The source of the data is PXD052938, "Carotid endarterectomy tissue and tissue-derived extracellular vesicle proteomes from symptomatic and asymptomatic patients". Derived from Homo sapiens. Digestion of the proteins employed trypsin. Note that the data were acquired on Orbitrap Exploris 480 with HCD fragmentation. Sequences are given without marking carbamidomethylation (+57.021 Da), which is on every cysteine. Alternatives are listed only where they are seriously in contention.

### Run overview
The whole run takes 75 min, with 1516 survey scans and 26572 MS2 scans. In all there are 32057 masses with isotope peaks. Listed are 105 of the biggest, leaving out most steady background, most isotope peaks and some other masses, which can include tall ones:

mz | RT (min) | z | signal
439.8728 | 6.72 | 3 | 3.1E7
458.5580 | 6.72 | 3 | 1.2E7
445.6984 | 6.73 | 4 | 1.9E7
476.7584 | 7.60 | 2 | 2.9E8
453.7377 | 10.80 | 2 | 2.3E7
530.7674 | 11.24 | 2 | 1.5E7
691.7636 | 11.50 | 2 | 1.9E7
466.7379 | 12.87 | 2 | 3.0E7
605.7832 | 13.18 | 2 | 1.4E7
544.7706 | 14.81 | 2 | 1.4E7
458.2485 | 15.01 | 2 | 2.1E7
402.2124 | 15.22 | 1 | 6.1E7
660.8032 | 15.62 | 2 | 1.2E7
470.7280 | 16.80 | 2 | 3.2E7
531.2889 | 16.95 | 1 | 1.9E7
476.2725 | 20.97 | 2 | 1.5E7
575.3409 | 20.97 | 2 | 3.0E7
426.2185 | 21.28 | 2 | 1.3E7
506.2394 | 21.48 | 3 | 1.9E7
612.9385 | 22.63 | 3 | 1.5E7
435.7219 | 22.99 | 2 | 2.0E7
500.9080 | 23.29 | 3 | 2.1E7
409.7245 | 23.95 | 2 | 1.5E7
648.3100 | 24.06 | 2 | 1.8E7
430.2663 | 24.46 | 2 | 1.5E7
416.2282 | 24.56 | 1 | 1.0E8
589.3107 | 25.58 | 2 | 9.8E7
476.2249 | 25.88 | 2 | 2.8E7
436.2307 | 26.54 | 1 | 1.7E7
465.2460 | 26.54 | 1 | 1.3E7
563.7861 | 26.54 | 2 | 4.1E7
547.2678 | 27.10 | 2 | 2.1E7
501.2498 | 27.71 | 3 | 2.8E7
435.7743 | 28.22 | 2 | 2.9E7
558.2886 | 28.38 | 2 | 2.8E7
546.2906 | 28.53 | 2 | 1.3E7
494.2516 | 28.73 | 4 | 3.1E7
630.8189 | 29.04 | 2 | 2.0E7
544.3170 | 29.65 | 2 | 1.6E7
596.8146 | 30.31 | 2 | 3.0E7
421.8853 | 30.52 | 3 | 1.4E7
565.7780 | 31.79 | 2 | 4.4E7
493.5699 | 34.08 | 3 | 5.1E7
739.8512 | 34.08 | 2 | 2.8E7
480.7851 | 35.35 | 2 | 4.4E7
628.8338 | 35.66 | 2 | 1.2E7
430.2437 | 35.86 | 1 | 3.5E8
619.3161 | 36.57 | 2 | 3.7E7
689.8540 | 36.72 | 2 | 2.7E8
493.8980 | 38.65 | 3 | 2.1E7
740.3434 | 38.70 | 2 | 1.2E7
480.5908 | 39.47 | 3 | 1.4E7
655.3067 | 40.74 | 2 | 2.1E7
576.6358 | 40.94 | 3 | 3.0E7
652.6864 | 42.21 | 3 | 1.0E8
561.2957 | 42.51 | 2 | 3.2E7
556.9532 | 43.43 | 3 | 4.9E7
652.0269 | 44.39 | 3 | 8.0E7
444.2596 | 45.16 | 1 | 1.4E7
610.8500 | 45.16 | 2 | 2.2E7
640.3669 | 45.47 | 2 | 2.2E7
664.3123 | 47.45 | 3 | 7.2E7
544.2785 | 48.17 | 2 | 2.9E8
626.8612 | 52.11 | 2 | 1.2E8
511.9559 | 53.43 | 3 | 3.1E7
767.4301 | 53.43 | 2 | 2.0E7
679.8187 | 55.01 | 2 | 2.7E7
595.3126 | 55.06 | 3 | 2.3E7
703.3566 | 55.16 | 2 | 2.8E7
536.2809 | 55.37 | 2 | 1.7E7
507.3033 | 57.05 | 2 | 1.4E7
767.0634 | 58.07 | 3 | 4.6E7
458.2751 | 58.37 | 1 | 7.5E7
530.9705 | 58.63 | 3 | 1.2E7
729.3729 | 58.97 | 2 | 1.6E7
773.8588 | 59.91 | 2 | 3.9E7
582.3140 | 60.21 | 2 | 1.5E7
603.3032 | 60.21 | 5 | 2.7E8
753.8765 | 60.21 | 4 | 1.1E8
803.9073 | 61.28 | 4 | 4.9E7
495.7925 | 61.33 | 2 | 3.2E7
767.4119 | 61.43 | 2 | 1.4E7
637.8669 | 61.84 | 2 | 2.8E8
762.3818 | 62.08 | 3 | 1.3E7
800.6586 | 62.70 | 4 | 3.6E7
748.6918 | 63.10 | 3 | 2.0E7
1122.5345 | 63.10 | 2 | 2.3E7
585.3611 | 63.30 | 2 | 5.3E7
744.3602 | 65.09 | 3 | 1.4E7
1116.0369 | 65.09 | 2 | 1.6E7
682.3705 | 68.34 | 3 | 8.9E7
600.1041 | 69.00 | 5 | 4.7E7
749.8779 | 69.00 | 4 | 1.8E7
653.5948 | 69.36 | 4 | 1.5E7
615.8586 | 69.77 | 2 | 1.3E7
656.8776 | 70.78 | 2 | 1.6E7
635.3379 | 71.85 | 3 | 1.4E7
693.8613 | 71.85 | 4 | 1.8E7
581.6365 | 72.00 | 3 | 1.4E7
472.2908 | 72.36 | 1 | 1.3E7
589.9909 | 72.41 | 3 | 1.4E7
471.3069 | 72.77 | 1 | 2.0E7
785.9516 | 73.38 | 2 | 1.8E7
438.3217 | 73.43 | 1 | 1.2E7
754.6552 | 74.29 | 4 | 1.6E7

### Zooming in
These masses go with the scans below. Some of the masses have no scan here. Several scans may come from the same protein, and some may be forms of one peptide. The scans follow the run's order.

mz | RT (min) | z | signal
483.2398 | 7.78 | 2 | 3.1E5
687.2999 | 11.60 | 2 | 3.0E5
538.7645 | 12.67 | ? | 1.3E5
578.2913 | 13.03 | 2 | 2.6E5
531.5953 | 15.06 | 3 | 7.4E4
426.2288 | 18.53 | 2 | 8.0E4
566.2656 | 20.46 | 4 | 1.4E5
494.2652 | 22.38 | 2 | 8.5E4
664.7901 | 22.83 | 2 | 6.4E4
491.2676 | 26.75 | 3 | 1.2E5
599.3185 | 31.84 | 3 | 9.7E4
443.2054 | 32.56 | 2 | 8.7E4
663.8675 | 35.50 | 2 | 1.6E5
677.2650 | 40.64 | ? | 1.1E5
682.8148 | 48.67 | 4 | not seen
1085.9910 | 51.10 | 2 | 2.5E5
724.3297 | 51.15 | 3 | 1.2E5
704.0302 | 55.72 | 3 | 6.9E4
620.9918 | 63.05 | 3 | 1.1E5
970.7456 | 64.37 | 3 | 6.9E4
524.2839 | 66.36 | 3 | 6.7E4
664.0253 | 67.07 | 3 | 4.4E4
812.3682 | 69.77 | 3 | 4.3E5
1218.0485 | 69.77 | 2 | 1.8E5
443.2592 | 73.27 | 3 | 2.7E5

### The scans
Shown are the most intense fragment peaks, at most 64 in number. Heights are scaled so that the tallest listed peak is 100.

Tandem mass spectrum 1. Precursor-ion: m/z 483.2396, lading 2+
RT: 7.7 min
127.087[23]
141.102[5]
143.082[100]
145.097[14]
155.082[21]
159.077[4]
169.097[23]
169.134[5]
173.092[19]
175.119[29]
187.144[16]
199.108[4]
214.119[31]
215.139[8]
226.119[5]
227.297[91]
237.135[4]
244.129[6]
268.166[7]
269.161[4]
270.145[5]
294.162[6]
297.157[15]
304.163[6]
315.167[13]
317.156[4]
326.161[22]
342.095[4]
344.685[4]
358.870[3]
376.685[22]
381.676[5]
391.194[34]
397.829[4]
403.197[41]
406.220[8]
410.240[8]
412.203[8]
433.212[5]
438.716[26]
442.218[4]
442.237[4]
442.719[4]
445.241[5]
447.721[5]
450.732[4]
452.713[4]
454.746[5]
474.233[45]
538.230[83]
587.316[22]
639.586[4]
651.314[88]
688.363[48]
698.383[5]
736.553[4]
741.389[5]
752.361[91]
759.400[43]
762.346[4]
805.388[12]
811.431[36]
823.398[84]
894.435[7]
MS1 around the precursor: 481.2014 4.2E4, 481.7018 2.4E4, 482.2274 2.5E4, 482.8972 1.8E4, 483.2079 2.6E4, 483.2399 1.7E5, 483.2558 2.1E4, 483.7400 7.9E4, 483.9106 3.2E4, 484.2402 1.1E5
Annotated peaks:
175.119	y1
304.163	y2
391.194	y3
538.230	y4
651.314	y5
326.161	y5++
752.361	y6
376.685	y6++
823.398	y7
412.203	y7++
894.435	y8
447.721	y8++
143.082	b2
214.119	b3
315.167	b4
587.316	y5-CH4SO
294.162	y5-CH4SO++
317.156	y5-H2O++
688.363	y6-CH4SO
344.685	y6-CH4SO++
759.400	y7-CH4SO
805.388	y7-H2O
403.197	y7-H2O++
438.716	y8-H2O++
297.157	b4-H2O
410.240	b5-H2O
474.233	parent-H2O++
145.097	AT-CO internal
155.082	AT-H2O internal
173.092	AT internal
187.144	TL-CO internal
215.139	TL internal
226.119	AAT-H2O internal
244.129	AAT internal
433.212	ATLM[Oxidation] internal
Likeliest peptide: AAATLM[Oxidation]SER
Confidence: very strong, 99%
Source protein: Band 3 anion transport protein (SLC4A1, P02730)

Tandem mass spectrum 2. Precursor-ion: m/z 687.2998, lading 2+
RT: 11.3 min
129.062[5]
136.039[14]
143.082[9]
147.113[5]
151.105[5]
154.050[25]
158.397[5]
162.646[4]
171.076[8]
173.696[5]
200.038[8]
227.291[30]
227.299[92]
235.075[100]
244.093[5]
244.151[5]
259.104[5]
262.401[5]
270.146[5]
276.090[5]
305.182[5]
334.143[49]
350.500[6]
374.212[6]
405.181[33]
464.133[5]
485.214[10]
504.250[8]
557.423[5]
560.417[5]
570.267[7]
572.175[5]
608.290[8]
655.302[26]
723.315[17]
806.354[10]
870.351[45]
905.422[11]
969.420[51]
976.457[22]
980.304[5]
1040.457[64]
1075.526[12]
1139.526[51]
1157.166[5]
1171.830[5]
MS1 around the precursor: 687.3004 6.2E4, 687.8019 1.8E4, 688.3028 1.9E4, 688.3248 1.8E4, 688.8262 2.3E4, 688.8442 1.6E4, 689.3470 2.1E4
Annotated peaks:
147.113	y1
305.182	y3
608.290	y6
723.315	y7
870.351	y8
969.420	y9
485.214	y9++
1040.457	y10
1139.526	y11
570.267	y11++
235.075	b2
334.143	b3
405.181	b4
504.250	b5
806.354	y8-CH4SO
905.422	y9-CH4SO
976.457	y10-CH4SO
1075.526	y11-CH4SO
171.076	b2-CH4SO
270.146	b3-CH4SO
655.302	parent-CH4SO++
Likeliest peptide: SM[Oxidation]VAVM[Oxidation]DSDTTGK
Confidence: very strong, 99%
Source protein: Calpain small subunit 1 (CAPNS1, P04632)

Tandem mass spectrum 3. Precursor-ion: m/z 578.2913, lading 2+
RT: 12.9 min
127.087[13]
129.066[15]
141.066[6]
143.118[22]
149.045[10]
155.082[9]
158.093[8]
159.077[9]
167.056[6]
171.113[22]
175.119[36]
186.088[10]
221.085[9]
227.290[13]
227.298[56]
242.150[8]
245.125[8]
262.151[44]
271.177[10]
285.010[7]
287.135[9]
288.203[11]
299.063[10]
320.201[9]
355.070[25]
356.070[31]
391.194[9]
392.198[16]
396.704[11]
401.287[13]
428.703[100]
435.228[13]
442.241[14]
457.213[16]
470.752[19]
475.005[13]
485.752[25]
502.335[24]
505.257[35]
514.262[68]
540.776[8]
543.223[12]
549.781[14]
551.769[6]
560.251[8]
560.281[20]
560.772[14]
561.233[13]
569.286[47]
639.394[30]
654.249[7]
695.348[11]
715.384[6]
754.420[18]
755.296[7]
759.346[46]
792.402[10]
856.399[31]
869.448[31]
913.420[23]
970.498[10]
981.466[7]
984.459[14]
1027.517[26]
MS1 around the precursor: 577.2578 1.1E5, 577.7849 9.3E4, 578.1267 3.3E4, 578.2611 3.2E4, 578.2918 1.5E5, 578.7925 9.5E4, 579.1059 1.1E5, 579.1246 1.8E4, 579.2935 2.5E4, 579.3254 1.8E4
Annotated peaks:
175.119	y1
288.203	y2
401.287	y3
502.335	y4
639.394	y5
320.201	y5++
754.420	y6
869.448	y7
435.228	y7++
970.498	y8
485.752	y8++
1027.517	y9
514.262	y9++
549.781	y10++
129.066	b2
186.088	b3
287.135	b4
654.249	b7
755.296	b8
981.466	b10
271.177	y2-NH3
505.257	y9-H2O++
540.776	y10-H2O++
158.093	a3
569.286	parent-H2O++
141.066	GT-H2O internal
159.077	GT internal
Likeliest peptide: GAGTDDHTLIR
Confidence: very strong, 99%
Source protein: Annexin A5 (ANXA5, P08758)

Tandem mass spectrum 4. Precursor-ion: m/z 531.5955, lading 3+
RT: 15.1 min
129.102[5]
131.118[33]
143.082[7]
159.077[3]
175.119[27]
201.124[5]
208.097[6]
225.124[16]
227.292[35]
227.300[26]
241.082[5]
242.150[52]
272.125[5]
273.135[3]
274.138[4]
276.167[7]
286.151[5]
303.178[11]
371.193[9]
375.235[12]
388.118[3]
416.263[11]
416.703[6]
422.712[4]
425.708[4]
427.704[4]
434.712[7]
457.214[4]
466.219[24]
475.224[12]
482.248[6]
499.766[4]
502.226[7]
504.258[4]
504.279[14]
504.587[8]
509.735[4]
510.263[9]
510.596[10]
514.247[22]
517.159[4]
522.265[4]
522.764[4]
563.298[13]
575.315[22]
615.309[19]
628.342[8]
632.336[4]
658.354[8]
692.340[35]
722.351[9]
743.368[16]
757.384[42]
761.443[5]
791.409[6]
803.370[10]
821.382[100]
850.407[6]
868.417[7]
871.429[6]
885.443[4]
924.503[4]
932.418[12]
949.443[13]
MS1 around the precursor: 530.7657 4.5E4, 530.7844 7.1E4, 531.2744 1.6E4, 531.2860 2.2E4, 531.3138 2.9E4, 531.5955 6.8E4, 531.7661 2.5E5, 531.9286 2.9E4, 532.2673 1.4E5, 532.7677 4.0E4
Annotated peaks:
175.119	y1
276.167	y2
375.235	y3
504.279	y4
575.315	y5
722.351	y6
850.407	y7
425.708	y7++
286.151	b2
502.226	b4
615.309	b5
743.368	b6
871.429	b7
509.735	b8++
658.354	y6-CH4SO
416.703	y7-H2O++
427.704	b7-NH3++
510.263	parent-CH4SO+++
510.596	parent-CH4SO+++ isotope
Likeliest peptide: ERESLQQM[Oxidation]AEVTR
Confidence: very strong, 99%
Source protein: Glucosidase 2 subunit beta (PRKCSH, P14314)
Further peaks fit a co-eluting peptide: LQEEM[Oxidation]LQR, charge 2, m/z 531.77; its peaks: b2 242.150, y2 303.178, b3 371.193, y3 416.263, y4 563.298, y5 692.340, y6 821.382, y7 949.443

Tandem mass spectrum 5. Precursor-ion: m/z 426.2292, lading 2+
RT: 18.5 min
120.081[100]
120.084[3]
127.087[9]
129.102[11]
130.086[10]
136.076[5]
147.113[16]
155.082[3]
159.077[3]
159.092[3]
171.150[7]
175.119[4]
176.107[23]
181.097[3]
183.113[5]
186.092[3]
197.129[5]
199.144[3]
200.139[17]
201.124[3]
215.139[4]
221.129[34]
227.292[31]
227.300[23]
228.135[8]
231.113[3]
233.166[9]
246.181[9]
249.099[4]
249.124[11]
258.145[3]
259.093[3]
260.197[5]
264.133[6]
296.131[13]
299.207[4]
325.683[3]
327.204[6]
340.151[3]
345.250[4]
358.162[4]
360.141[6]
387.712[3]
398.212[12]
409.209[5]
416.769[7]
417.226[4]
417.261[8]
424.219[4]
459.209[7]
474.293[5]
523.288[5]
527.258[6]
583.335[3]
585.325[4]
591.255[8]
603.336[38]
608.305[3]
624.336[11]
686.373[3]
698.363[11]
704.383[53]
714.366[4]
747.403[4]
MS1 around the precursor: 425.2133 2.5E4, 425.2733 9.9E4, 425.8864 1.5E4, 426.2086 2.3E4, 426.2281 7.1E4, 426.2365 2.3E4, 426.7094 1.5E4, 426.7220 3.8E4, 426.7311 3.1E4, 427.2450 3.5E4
Annotated peaks:
147.113	y1
246.181	y2
345.250	y3
474.293	y4
603.336	y5
704.383	y6
249.124	b2
129.102	y1-H2O
130.086	y1-NH3
585.325	y5-H2O
686.373	y6-H2O
231.113	b2-H2O
221.129	a2
417.226	parent-H2O++
171.150	VV-CO internal
199.144	VV internal
259.093	EE internal
340.151	EEV-H2O internal
358.162	EEV internal
360.141	TEE internal
459.209	TEEV internal
120.081	F immonium
Likeliest peptide: FTEEVVK
Confidence: very strong, 99%
Source protein: 4-trimethylaminobutyraldehyde dehydrogenase (ALDH9A1, P49189)

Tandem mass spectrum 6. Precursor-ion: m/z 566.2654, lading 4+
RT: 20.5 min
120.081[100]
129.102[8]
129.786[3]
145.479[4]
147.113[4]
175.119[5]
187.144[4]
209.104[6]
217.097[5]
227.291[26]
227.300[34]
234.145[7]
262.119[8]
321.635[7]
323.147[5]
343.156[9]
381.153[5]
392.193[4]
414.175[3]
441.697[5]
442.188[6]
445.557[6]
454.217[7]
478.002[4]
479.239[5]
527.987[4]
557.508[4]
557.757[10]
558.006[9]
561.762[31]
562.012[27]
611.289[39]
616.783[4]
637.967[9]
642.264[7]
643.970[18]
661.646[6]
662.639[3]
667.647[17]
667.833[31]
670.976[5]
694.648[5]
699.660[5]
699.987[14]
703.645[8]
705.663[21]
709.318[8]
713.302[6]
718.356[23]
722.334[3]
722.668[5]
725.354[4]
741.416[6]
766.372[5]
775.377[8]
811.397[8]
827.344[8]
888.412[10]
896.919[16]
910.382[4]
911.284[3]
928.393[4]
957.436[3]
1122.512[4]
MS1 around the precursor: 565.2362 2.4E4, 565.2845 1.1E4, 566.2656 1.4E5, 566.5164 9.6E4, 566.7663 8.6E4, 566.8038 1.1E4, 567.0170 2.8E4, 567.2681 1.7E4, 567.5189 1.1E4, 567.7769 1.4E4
Annotated peaks:
147.113	y1
713.302	y5
827.344	y6
414.175	y6++
722.334	y11++
129.102	y1-H2O
561.762	parent-H2O++++
562.012	parent-NH3++++
120.081	F immonium
Likeliest peptide: ILEDNSFEQFVINYCNEK
Confidence: weak, 40%
Source protein: Unconventional myosin-Ia (MYO1A, Q9UBC5), if the peptide is right

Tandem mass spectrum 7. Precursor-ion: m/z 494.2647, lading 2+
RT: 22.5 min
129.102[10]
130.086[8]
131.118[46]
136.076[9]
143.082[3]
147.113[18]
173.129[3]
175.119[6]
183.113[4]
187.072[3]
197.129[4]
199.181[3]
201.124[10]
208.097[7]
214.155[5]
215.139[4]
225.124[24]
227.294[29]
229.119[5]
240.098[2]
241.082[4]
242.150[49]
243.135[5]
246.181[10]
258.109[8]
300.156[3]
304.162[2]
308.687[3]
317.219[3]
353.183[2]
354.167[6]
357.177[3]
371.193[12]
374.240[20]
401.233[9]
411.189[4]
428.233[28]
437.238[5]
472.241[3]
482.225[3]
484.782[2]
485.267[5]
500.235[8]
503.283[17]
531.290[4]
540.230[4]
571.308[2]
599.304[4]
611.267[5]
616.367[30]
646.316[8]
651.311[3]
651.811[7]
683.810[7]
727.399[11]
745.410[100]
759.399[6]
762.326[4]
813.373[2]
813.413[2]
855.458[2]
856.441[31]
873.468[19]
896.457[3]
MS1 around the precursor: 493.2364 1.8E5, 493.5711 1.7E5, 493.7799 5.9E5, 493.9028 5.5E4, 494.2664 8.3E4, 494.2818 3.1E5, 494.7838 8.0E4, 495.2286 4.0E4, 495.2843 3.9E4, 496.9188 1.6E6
Annotated peaks:
175.119	y1
304.162	y2
243.135	b2
300.156	b3
813.413	b7
225.124	b2-H2O
411.189	b4-H2O
215.139	a2
Likeliest peptide: IEGEVRER
Confidence: strong, 90%
Source protein: WASH complex subunit 5 (WASHC5, Q12768)

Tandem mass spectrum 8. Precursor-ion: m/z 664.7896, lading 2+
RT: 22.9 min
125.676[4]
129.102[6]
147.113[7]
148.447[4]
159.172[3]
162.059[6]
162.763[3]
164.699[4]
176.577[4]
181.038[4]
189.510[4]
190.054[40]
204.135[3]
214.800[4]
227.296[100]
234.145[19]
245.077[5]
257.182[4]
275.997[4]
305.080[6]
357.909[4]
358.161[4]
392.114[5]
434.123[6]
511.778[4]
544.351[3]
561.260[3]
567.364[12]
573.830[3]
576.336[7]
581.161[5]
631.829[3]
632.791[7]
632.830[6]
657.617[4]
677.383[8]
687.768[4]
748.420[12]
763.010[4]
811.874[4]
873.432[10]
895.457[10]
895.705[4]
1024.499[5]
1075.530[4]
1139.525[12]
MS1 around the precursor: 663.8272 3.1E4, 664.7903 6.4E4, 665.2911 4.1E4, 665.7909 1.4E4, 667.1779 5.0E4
Annotated peaks:
147.113	y1
234.145	y2
576.336	y5
677.383	y6
748.420	y7
895.457	y8
1024.499	y9
1139.525	y10
190.054	b1
305.080	b2
434.123	b3
581.161	b4
129.102	y1-H2O
1075.530	y10-CH4SO
561.260	y10-H2O++
162.059	a1
632.791	parent-CH4SO++
392.114	DEM[Oxidation] internal
Likeliest peptide: [Acetyl]-M[Oxidation]DEM[Oxidation]ATTQISK
Confidence: very strong, 99%
Source protein: Plastin-3 (PLS3, P13797)

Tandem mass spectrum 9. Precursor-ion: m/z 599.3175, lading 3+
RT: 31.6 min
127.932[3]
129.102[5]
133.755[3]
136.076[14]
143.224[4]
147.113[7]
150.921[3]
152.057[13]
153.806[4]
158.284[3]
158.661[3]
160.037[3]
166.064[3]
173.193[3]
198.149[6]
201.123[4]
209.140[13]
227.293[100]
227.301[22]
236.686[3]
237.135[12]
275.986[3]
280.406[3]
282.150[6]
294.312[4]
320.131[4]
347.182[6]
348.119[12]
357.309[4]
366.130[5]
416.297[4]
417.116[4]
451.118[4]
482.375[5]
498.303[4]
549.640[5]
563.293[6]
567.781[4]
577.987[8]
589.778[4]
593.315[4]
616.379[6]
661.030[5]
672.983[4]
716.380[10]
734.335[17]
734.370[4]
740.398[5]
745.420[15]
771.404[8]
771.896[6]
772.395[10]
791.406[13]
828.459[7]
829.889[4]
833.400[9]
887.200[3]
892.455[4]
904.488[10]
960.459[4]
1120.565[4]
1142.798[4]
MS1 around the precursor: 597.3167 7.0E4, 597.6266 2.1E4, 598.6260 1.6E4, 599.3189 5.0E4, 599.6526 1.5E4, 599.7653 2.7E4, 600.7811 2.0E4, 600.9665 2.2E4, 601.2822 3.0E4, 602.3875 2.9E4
Annotated peaks:
147.113	y1
416.297	y3
616.379	y5
745.420	y6
892.455	y7
1120.565	y9
716.380	y12++
237.135	b2
563.293	b5
282.150	b5++
791.406	b7
904.488	b8
129.102	y1-H2O
828.459	y7-CH4SO
771.404	y13-H2O++
771.896	y13-NH3++
347.182	b3-H2O
209.140	a2
577.987	parent-CH4SO+++
593.315	parent-H2O+++
348.119	M[Oxidation]EA internal
772.395	y13-NH3++ isotope
Likeliest peptide: HVQPTLDLM[Oxidation]EAELRK
Confidence: very strong, 99%
Source protein: Chondroitin sulfate proteoglycan 4 (CSPG4, Q6UVK1)

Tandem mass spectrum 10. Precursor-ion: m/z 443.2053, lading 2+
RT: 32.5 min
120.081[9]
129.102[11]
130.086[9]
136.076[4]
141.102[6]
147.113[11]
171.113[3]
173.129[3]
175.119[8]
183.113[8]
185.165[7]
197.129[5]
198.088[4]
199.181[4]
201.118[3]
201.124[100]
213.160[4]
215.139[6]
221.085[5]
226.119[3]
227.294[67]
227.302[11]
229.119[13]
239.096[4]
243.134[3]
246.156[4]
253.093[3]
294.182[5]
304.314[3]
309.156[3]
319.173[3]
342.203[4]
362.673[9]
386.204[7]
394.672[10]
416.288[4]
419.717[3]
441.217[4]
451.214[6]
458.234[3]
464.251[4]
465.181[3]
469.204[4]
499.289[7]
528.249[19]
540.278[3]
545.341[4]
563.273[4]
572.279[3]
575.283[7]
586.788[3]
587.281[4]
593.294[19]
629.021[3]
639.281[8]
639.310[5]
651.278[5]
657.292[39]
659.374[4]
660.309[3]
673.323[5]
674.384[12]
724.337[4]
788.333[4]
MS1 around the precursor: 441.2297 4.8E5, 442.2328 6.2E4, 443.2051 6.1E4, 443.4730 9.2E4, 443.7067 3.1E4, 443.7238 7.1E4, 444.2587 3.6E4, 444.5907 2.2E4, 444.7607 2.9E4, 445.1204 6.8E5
Annotated peaks:
147.113	y1
294.182	y2
441.217	y3
528.249	y4
657.292	y5
229.119	b2
129.102	y1-H2O
130.086	y1-NH3
464.251	y4-CH4SO
593.294	y5-CH4SO
639.281	y5-H2O
201.124	a2
120.081	F immonium
Likeliest peptide: DLESM[Oxidation]FK
Confidence: very strong, 99%
Source protein: EF-hand domain-containing protein D1 (EFHD1, Q9BUP0)

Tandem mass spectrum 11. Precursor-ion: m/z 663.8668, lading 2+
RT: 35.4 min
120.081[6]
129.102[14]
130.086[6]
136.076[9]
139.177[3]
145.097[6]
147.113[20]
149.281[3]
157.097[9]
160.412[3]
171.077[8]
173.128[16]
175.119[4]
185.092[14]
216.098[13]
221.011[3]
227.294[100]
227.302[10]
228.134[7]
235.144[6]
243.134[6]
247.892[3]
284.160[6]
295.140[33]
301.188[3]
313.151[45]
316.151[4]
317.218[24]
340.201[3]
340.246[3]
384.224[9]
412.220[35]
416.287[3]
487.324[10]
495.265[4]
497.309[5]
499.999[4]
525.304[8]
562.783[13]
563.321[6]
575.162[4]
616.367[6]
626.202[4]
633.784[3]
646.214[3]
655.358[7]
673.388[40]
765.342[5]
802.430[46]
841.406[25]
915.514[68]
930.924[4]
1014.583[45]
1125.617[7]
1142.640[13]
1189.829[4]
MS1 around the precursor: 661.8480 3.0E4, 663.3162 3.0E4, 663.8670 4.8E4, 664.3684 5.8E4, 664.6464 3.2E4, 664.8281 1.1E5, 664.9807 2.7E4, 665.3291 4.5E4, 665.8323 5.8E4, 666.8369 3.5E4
Annotated peaks:
147.113	y1
317.218	y3
416.287	y4
487.324	y5
616.367	y6
673.388	y7
802.430	y8
915.514	y9
1014.583	y10
1142.640	y11
185.092	b2
313.151	b3
412.220	b4
525.304	b5
129.102	y1-H2O
130.086	y1-NH3
1125.617	y11-NH3
295.140	b3-H2O
157.097	a2
384.224	a4
497.309	a5
655.358	parent-NH3++
216.098	SQ internal
228.134	QV internal
243.134	LE internal
Likeliest peptide: PSQVLEGEAVGIK
Confidence: very strong, 99%
Source protein: Integrin alpha-7 (ITGA7, Q13683)

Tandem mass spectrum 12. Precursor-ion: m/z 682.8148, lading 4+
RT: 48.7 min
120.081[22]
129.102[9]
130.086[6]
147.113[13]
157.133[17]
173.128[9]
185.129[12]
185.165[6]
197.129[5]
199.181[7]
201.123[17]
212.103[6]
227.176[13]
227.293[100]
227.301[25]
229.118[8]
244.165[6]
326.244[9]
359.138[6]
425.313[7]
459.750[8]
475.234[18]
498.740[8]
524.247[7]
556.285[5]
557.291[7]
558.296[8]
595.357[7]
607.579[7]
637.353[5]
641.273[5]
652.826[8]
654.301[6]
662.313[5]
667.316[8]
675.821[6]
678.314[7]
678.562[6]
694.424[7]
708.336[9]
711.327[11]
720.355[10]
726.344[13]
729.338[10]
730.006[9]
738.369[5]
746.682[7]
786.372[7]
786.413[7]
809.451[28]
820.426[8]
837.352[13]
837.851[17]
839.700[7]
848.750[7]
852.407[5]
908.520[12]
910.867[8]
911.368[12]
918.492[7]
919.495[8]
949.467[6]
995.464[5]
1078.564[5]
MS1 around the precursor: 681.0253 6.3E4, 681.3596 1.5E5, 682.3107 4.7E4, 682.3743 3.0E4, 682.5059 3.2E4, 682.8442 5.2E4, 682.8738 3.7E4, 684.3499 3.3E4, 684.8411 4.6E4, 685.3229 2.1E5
Annotated peaks:
147.113	y1
738.369	y6
852.407	y7
949.467	y8
475.234	y8++
654.301	y11++
185.129	b2
641.273	b6
711.327	b12++
129.102	y1-H2O
130.086	y1-NH3
720.355	y6-H2O
157.133	a2
678.314	parent-H2O++++
678.562	parent-NH3++++
359.138	PM[Oxidation]N internal
120.081	F immonium
Likeliest peptide: ALEN[Deamidated]DPDCRHVIPM[Oxidation]NPNTDDLFK
Confidence: moderate, 70%
Other candidates: ALEN[Deamidated]DPDCRHVIP[Oxidation]MNPNTDDLFK - very weak, 10%
Source protein: Plastin-3 (PLS3, P13797), if the peptide is right

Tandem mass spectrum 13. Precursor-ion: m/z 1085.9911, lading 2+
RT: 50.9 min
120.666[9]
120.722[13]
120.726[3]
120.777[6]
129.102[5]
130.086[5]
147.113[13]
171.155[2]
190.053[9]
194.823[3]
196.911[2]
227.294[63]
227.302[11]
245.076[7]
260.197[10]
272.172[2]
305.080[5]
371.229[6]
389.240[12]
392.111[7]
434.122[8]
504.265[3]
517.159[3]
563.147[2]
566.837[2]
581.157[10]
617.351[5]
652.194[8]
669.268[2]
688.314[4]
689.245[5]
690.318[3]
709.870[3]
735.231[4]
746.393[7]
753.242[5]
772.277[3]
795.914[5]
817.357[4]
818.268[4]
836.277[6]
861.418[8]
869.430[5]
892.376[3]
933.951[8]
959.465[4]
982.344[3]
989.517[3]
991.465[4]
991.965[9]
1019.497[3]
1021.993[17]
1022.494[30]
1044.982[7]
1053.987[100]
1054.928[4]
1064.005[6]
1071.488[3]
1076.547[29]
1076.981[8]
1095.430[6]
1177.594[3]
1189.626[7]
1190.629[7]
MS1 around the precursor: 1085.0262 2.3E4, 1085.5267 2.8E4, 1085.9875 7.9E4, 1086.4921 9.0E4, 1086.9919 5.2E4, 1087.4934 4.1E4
Relative to scan 8, this peptide measures about 842.40 Da heavier. Recurring here: scan 8's b1, b2, b3, b4 and y1. Shifted by that mass: that scan's y2 to 1076.547 (y9 here).
Annotated peaks:
147.113	y1
260.197	y2
389.240	y3
504.265	y4
617.351	y5
746.393	y6
861.418	y7
989.517	y8
1076.547	y9
1189.626	y10
709.870	y12++
795.914	y14++
869.430	y15++
933.951	y16++
991.465	y17++
190.053	b1
305.080	b2
434.122	b3
581.157	b4
652.194	b5
753.242	b6
982.344	b8
1095.430	b9
129.102	y1-H2O
130.086	y1-NH3
371.229	y3-H2O
959.465	y17-CH4SO++
517.159	b4-CH4SO
563.147	b4-H2O
689.245	b6-CH4SO
735.231	b6-H2O
836.277	b7-H2O
1053.987	parent-CH4SO++
1076.981	parent-H2O++
392.111	DEM[Oxidation] internal
991.965	y17++ isotope
1190.629	y10 isotope
Likeliest peptide: [Acetyl]-M[Oxidation]DEM[Oxidation]ATTQISKDELDELK
Confidence: very strong, 99%
Source protein: Plastin-3 (PLS3, P13797)

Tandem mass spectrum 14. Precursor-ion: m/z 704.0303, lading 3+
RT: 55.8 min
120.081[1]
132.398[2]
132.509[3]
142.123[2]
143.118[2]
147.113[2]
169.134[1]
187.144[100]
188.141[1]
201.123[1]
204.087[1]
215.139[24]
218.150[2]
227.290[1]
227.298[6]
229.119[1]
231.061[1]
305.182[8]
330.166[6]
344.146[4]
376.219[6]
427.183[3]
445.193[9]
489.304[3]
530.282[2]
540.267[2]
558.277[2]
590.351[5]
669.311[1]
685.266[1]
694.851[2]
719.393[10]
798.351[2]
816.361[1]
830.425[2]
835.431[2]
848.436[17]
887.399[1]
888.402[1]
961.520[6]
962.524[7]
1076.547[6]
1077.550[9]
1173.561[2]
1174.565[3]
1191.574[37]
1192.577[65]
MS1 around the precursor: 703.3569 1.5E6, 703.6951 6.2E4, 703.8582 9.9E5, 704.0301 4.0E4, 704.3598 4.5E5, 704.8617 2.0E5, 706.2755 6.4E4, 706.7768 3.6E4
Annotated peaks:
147.113	y1
427.183	y3
540.267	y4
669.311	y5
344.146	b3
558.277	b5
530.282	a5
Likeliest peptide: VDELTTDLEILKAEIEEK and a sodium ion in place of a proton (+21.982 Da), position not fixed by the fragments
Confidence: weak, 40%
Source protein: Dynactin subunit 1 (DCTN1, Q14203), if the peptide is right

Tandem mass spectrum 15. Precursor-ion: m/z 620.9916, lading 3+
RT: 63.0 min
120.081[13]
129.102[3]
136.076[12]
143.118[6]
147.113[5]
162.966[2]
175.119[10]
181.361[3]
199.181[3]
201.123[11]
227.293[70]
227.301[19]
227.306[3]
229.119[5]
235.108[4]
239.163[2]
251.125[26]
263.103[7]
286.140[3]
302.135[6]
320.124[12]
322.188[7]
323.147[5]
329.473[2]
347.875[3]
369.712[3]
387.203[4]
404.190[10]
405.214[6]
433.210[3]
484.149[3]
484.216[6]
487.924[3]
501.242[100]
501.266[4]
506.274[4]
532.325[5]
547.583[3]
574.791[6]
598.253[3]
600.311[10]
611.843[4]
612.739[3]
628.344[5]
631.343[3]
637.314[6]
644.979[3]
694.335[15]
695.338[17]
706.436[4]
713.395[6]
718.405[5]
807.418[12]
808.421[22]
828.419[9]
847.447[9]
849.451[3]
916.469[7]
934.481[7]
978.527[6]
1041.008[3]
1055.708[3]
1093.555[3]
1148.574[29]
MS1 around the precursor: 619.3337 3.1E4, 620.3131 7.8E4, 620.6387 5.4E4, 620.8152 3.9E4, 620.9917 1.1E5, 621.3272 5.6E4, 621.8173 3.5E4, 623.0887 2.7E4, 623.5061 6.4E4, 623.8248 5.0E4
Annotated peaks:
175.119	y1
404.190	y4
501.242	y5
251.125	y5++
600.311	y6
713.395	y7
828.419	y8
322.188	b3
532.325	b5
718.405	b6
847.447	b7
934.481	b8
1148.574	b10
574.791	b10++
484.216	y5-NH3
916.469	b8-H2O
201.123	DL-CO internal
229.119	DL internal
302.135	SVD internal
Likeliest peptide: ALHPLWESVDLVPGGDR
Confidence: very strong, 99%
Source protein: Carbonic anhydrase 5B, mitochondrial (CA5B, Q9Y2D0)
Further peaks fit a co-eluting peptide: FDGILGMAYPR, charge 2, m/z 620.31; its peaks: b2 263.103, b3 320.124, b4 433.210, y4 506.274, y5 637.314, y6 694.335, y7 807.418

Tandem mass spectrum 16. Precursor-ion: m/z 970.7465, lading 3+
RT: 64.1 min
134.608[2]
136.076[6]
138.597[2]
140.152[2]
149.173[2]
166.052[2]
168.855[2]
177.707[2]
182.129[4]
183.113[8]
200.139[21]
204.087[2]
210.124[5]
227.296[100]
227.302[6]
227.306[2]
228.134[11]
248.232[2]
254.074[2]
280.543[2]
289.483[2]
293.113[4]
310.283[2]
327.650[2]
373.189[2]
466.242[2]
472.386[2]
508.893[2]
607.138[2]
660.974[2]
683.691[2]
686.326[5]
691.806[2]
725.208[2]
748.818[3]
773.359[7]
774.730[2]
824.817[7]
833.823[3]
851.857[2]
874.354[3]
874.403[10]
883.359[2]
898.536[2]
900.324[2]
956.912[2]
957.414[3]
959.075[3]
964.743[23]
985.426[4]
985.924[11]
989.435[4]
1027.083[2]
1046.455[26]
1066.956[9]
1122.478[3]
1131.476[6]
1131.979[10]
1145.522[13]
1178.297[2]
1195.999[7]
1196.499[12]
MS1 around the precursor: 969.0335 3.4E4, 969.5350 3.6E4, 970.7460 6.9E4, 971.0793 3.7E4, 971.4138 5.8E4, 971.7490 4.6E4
Annotated peaks:
466.242	y3
686.326	y5
773.359	y6
874.403	y7
989.435	y8
1046.455	y9
1145.522	y10
748.818	y13++
956.912	y17++
985.426	y18++
1066.956	y19++
1131.476	y20++
1195.999	y21++
228.134	b2
1122.478	y20-H2O++
210.124	b2-H2O
373.189	b3-H2O
200.139	a2
964.743	parent-H2O+++
293.113	YE internal
136.076	Y immonium
957.414	y17++ isotope
1131.979	y20++ isotope
1196.499	y21++ isotope
Likeliest peptide: QVYEEEYGSSLEDDVVGDTSGYYQR + a sodium ion in place of a proton (+21.982 Da) (site open)
Confidence: strong, 90%
Source protein: Annexin A5 (ANXA5, P08758)

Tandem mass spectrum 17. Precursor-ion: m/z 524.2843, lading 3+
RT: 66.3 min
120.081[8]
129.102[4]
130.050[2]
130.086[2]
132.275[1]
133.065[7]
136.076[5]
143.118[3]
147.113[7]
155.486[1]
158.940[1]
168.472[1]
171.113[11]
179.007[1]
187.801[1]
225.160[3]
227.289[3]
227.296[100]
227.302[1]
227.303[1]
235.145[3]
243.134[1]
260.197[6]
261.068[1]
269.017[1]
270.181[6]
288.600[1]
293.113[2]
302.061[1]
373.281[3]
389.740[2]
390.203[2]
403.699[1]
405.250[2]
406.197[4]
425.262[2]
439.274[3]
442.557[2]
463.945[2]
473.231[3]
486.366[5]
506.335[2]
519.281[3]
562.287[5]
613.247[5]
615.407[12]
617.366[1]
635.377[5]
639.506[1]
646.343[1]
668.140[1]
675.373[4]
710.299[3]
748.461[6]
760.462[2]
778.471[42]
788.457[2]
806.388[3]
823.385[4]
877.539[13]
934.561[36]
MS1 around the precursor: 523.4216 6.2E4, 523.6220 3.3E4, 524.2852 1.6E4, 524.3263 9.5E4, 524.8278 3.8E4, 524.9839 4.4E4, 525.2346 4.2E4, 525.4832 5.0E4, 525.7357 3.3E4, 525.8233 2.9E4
Annotated peaks:
147.113	y1
506.335	y4
635.377	y5
748.461	y6
613.247	b5
710.299	b6
823.385	b7
129.102	y1-H2O
130.086	y1-NH3
617.366	y5-H2O
120.081	F immonium
Likeliest peptide: EE[Dehydrated]DKEPLIELFVK
Confidence: very weak, 10%
Other candidates: EEDKE[Dehydrated]PLIELFVK - very weak, 10%; EED[Dehydrated]KEPLIELFVK - very weak, 10%; E[Dehydrated]EDKEPLIELFVK - very weak, 5%
Source protein: Chloride intracellular channel protein 4 (CLIC4, Q9Y696), if the peptide is right

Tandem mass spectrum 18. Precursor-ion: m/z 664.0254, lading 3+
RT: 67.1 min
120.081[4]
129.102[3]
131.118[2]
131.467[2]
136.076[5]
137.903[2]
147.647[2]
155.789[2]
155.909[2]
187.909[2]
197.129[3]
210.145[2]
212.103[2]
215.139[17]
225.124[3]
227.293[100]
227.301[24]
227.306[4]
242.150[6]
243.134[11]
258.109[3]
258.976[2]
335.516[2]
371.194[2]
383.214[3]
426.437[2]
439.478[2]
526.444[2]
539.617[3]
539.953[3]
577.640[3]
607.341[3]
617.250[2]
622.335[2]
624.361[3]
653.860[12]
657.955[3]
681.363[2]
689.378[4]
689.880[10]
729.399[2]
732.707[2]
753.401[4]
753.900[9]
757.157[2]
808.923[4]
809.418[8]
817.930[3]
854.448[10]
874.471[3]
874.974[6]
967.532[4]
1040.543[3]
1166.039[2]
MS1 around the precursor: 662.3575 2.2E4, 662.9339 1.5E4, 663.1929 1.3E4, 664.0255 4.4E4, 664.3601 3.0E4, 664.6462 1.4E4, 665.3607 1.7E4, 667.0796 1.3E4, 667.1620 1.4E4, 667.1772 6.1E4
Annotated peaks:
383.214	y3
624.361	y5
753.401	y6
854.448	y7
967.532	y8
653.860	y11++
689.378	y12++
753.900	y13++
817.930	y14++
874.471	y15++
243.134	b2
808.923	y14-H2O++
809.418	y14-NH3++
225.124	b2-H2O
215.139	a2
371.194	LQE internal
Likeliest peptide: EILQEAPELITEQLAHR
Confidence: very strong, 99%
Source protein: Protein prune homolog 2 (PRUNE2, Q8WUY3)

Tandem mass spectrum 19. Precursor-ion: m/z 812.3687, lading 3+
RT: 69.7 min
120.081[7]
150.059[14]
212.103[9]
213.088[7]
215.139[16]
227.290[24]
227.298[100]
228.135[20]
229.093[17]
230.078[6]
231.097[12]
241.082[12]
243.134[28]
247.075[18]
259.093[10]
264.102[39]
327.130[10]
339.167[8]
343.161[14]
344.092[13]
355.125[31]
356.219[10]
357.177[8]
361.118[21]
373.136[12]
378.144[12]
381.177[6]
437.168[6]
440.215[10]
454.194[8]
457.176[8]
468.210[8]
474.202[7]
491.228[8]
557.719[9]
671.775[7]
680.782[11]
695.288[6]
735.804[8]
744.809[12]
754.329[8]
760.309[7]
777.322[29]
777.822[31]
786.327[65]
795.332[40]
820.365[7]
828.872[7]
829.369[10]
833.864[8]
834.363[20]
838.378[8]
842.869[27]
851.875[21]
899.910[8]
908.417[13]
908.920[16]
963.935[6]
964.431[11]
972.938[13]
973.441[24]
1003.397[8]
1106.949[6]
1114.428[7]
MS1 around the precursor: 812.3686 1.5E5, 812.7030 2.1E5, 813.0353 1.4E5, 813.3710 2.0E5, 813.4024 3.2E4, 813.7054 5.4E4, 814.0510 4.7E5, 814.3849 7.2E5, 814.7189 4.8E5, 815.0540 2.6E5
Annotated peaks:
150.059	y1
264.102	y2
378.144	y3
491.228	y4
259.093	b2
373.136	b3
680.782	b11++
744.809	b12++
795.332	b13++
851.875	b14++
908.417	b15++
972.938	b16++
247.075	y2-NH3
361.118	y3-NH3
474.202	y4-NH3
241.082	b2-H2O
355.125	b3-H2O
468.210	b4-H2O
1114.428	b9-H2O
557.719	b9-H2O++
671.775	b11-H2O++
735.804	b12-H2O++
786.327	b13-H2O++
842.869	b14-H2O++
899.910	b15-NH3++
963.935	b16-H2O++
964.431	b16-NH3++
231.097	a2
215.139	TL internal
228.135	NL internal
229.093	NN internal
243.134	LE internal
339.167	ENL-H2O internal
356.219	LLE internal
357.177	ENL internal
908.920	b15++ isotope
973.441	b16++ isotope
Likeliest peptide: EENLSM[Oxidation]HQM[Oxidation]LDQTLLELNNM
Confidence: very strong, 99%
Source protein: Isoform 3 of Tropomyosin alpha-1 chain (TPM1, P09493-3) (or a close relative)

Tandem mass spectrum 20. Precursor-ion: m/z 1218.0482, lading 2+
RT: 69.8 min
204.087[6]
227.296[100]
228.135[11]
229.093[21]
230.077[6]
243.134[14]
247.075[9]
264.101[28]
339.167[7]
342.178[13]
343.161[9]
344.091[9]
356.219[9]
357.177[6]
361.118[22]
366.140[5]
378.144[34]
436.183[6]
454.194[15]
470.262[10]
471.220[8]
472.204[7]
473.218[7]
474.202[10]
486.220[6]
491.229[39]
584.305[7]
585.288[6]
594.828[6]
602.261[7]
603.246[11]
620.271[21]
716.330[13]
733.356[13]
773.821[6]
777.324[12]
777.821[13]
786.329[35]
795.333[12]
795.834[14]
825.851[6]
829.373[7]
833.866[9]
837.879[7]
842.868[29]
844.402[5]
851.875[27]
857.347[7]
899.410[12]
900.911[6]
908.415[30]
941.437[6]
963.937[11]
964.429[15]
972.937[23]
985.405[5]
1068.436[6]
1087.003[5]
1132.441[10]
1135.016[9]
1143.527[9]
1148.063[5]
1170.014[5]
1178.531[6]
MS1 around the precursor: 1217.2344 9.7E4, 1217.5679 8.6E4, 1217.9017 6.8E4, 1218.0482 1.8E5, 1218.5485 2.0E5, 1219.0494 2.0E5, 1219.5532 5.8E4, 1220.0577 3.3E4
Same neutral mass as scan 19, in a different charge state and at about the same time. Recurring here: that scan's b13++, b14++, b15++, b16++, y2, y3 and y4.
Annotated peaks:
264.101	y2
378.144	y3
491.229	y4
620.271	y5
733.356	y6
486.220	b4
857.347	b7
985.405	b8
1132.441	b9
795.333	b13++
851.875	b14++
908.415	b15++
972.937	b16++
1143.527	b19++
247.075	y2-NH3
361.118	y3-NH3
473.218	y4-H2O
474.202	y4-NH3
602.261	y5-H2O
603.246	y5-NH3
716.330	y6-NH3
1068.436	b9-CH4SO
786.329	b13-H2O++
842.868	b14-H2O++
899.410	b15-H2O++
963.937	b16-H2O++
964.429	b16-NH3++
1135.016	b19-NH3++
228.135	NL internal
229.093	NN internal
243.134	LE internal
339.167	ENL-H2O internal
342.178	LNN internal
356.219	LLE internal
357.177	ENL internal
470.262	LELN internal
471.220	ELNN internal
795.834	b13++ isotope
Likeliest peptide: EENLSM[Oxidation]HQM[Oxidation]LDQTLLELNNM
Confidence: very strong, 99%
Source protein: Isoform 3 of Tropomyosin alpha-1 chain (TPM1, P09493-3) (or a close relative)

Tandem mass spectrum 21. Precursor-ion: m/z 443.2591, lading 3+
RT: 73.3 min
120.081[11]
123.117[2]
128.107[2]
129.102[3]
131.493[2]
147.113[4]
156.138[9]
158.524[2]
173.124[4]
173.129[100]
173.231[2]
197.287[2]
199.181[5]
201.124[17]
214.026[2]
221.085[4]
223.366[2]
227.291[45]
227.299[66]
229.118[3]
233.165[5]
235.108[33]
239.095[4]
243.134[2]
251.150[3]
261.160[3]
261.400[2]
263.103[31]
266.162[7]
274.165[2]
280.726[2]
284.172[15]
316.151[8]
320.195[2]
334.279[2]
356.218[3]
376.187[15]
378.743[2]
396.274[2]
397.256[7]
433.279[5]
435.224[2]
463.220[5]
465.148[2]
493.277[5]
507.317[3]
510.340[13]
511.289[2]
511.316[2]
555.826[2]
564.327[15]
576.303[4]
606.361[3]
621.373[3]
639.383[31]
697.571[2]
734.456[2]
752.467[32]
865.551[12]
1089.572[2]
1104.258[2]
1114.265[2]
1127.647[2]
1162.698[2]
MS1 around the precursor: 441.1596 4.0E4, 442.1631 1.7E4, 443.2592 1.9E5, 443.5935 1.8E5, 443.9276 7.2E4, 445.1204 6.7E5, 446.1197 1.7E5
Annotated peaks:
147.113	y1
284.172	y2
397.256	y3
510.340	y4
639.383	y5
320.195	y5++
752.467	y6
865.551	y7
433.279	y7++
1127.647	y9
564.327	y9++
201.124	b2
316.151	b3
463.220	b4
576.303	b5
129.102	y1-H2O
266.162	y2-H2O
621.373	y5-H2O
734.456	y6-H2O
173.129	a2
435.224	a4
229.118	LD internal
233.165	FL-CO internal
235.108	DF-CO internal
243.134	IE internal
251.150	LH internal
261.160	FL internal
263.103	DF internal
356.218	LIE internal
376.187	LDF internal
493.277	ELLH internal
120.081	F immonium
Likeliest peptide: SLDFLIELLHK
Confidence: very strong, 99%
Source protein: Dynactin subunit 1 (DCTN1, Q14203)

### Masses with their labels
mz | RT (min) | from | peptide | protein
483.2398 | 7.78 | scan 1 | AAATLM[Oxidation]SER | SLC4A1
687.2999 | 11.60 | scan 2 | SM[Oxidation]VAVM[Oxidation]DSDTTGK | CAPNS1
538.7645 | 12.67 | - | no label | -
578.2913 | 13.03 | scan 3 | GAGTDDHTLIR | ANXA5
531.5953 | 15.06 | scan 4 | ERESLQQM[Oxidation]AEVTR | PRKCSH
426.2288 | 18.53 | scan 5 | FTEEVVK | ALDH9A1
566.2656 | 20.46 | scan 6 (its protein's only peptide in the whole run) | ILEDNSFEQFVINYCNEK (only a guess) | MYO1A, if the peptide is right (rests on one peptide)
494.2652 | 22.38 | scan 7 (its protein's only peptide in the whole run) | IEGEVRER | WASHC5 (rests on one peptide)
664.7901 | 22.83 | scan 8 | [Acetyl]-M[Oxidation]DEM[Oxidation]ATTQISK | PLS3
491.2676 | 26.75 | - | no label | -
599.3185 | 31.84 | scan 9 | HVQPTLDLM[Oxidation]EAELRK | CSPG4
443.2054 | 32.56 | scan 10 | DLESM[Oxidation]FK | EFHD1
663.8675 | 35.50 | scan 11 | PSQVLEGEAVGIK | ITGA7
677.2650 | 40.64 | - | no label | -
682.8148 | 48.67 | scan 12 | ALEN[Deamidated]DPDCRHVIPM[Oxidation]NPNTDDLFK (uncertain) | PLS3, if the peptide is right
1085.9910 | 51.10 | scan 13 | [Acetyl]-M[Oxidation]DEM[Oxidation]ATTQISKDELDELK | PLS3
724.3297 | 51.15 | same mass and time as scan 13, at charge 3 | [Acetyl]-M[Oxidation]DEM[Oxidation]ATTQISKDELDELK | PLS3
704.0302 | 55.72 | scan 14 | VDELTTDLEILKAEIEEK + a sodium ion in place of a proton (+21.982 Da) (site open) (only a guess) | DCTN1, if the peptide is right
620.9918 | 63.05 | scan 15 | ALHPLWESVDLVPGGDR | CA5B
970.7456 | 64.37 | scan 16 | QVYEEEYGSSLEDDVVGDTSGYYQR with a sodium ion in place of a proton (+21.982 Da); the site is not settled | ANXA5
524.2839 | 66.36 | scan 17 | EE[Dehydrated]DKEPLIELFVK (only a guess) | CLIC4, if the peptide is right
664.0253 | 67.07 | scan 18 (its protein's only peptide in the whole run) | EILQEAPELITEQLAHR | PRUNE2 (rests on one peptide)
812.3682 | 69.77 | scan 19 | EENLSM[Oxidation]HQM[Oxidation]LDQTLLELNNM | TPM1 (or a close relative)
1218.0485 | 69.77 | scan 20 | EENLSM[Oxidation]HQM[Oxidation]LDQTLLELNNM | TPM1 (or a close relative)
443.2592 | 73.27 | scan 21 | SLDFLIELLHK | DCTN1

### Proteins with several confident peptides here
- Scans 3 and 16: 2 peptides of Annexin A5 (ANXA5, P08758). These scans cover residues 127-151 and 261-271 of its 320 residues.
- Scans 8 and 13: 2 peptides of Plastin-3 (PLS3, P13797). These scans cover residues 1-18 of its 630 residues. Scan 12 may belong here too.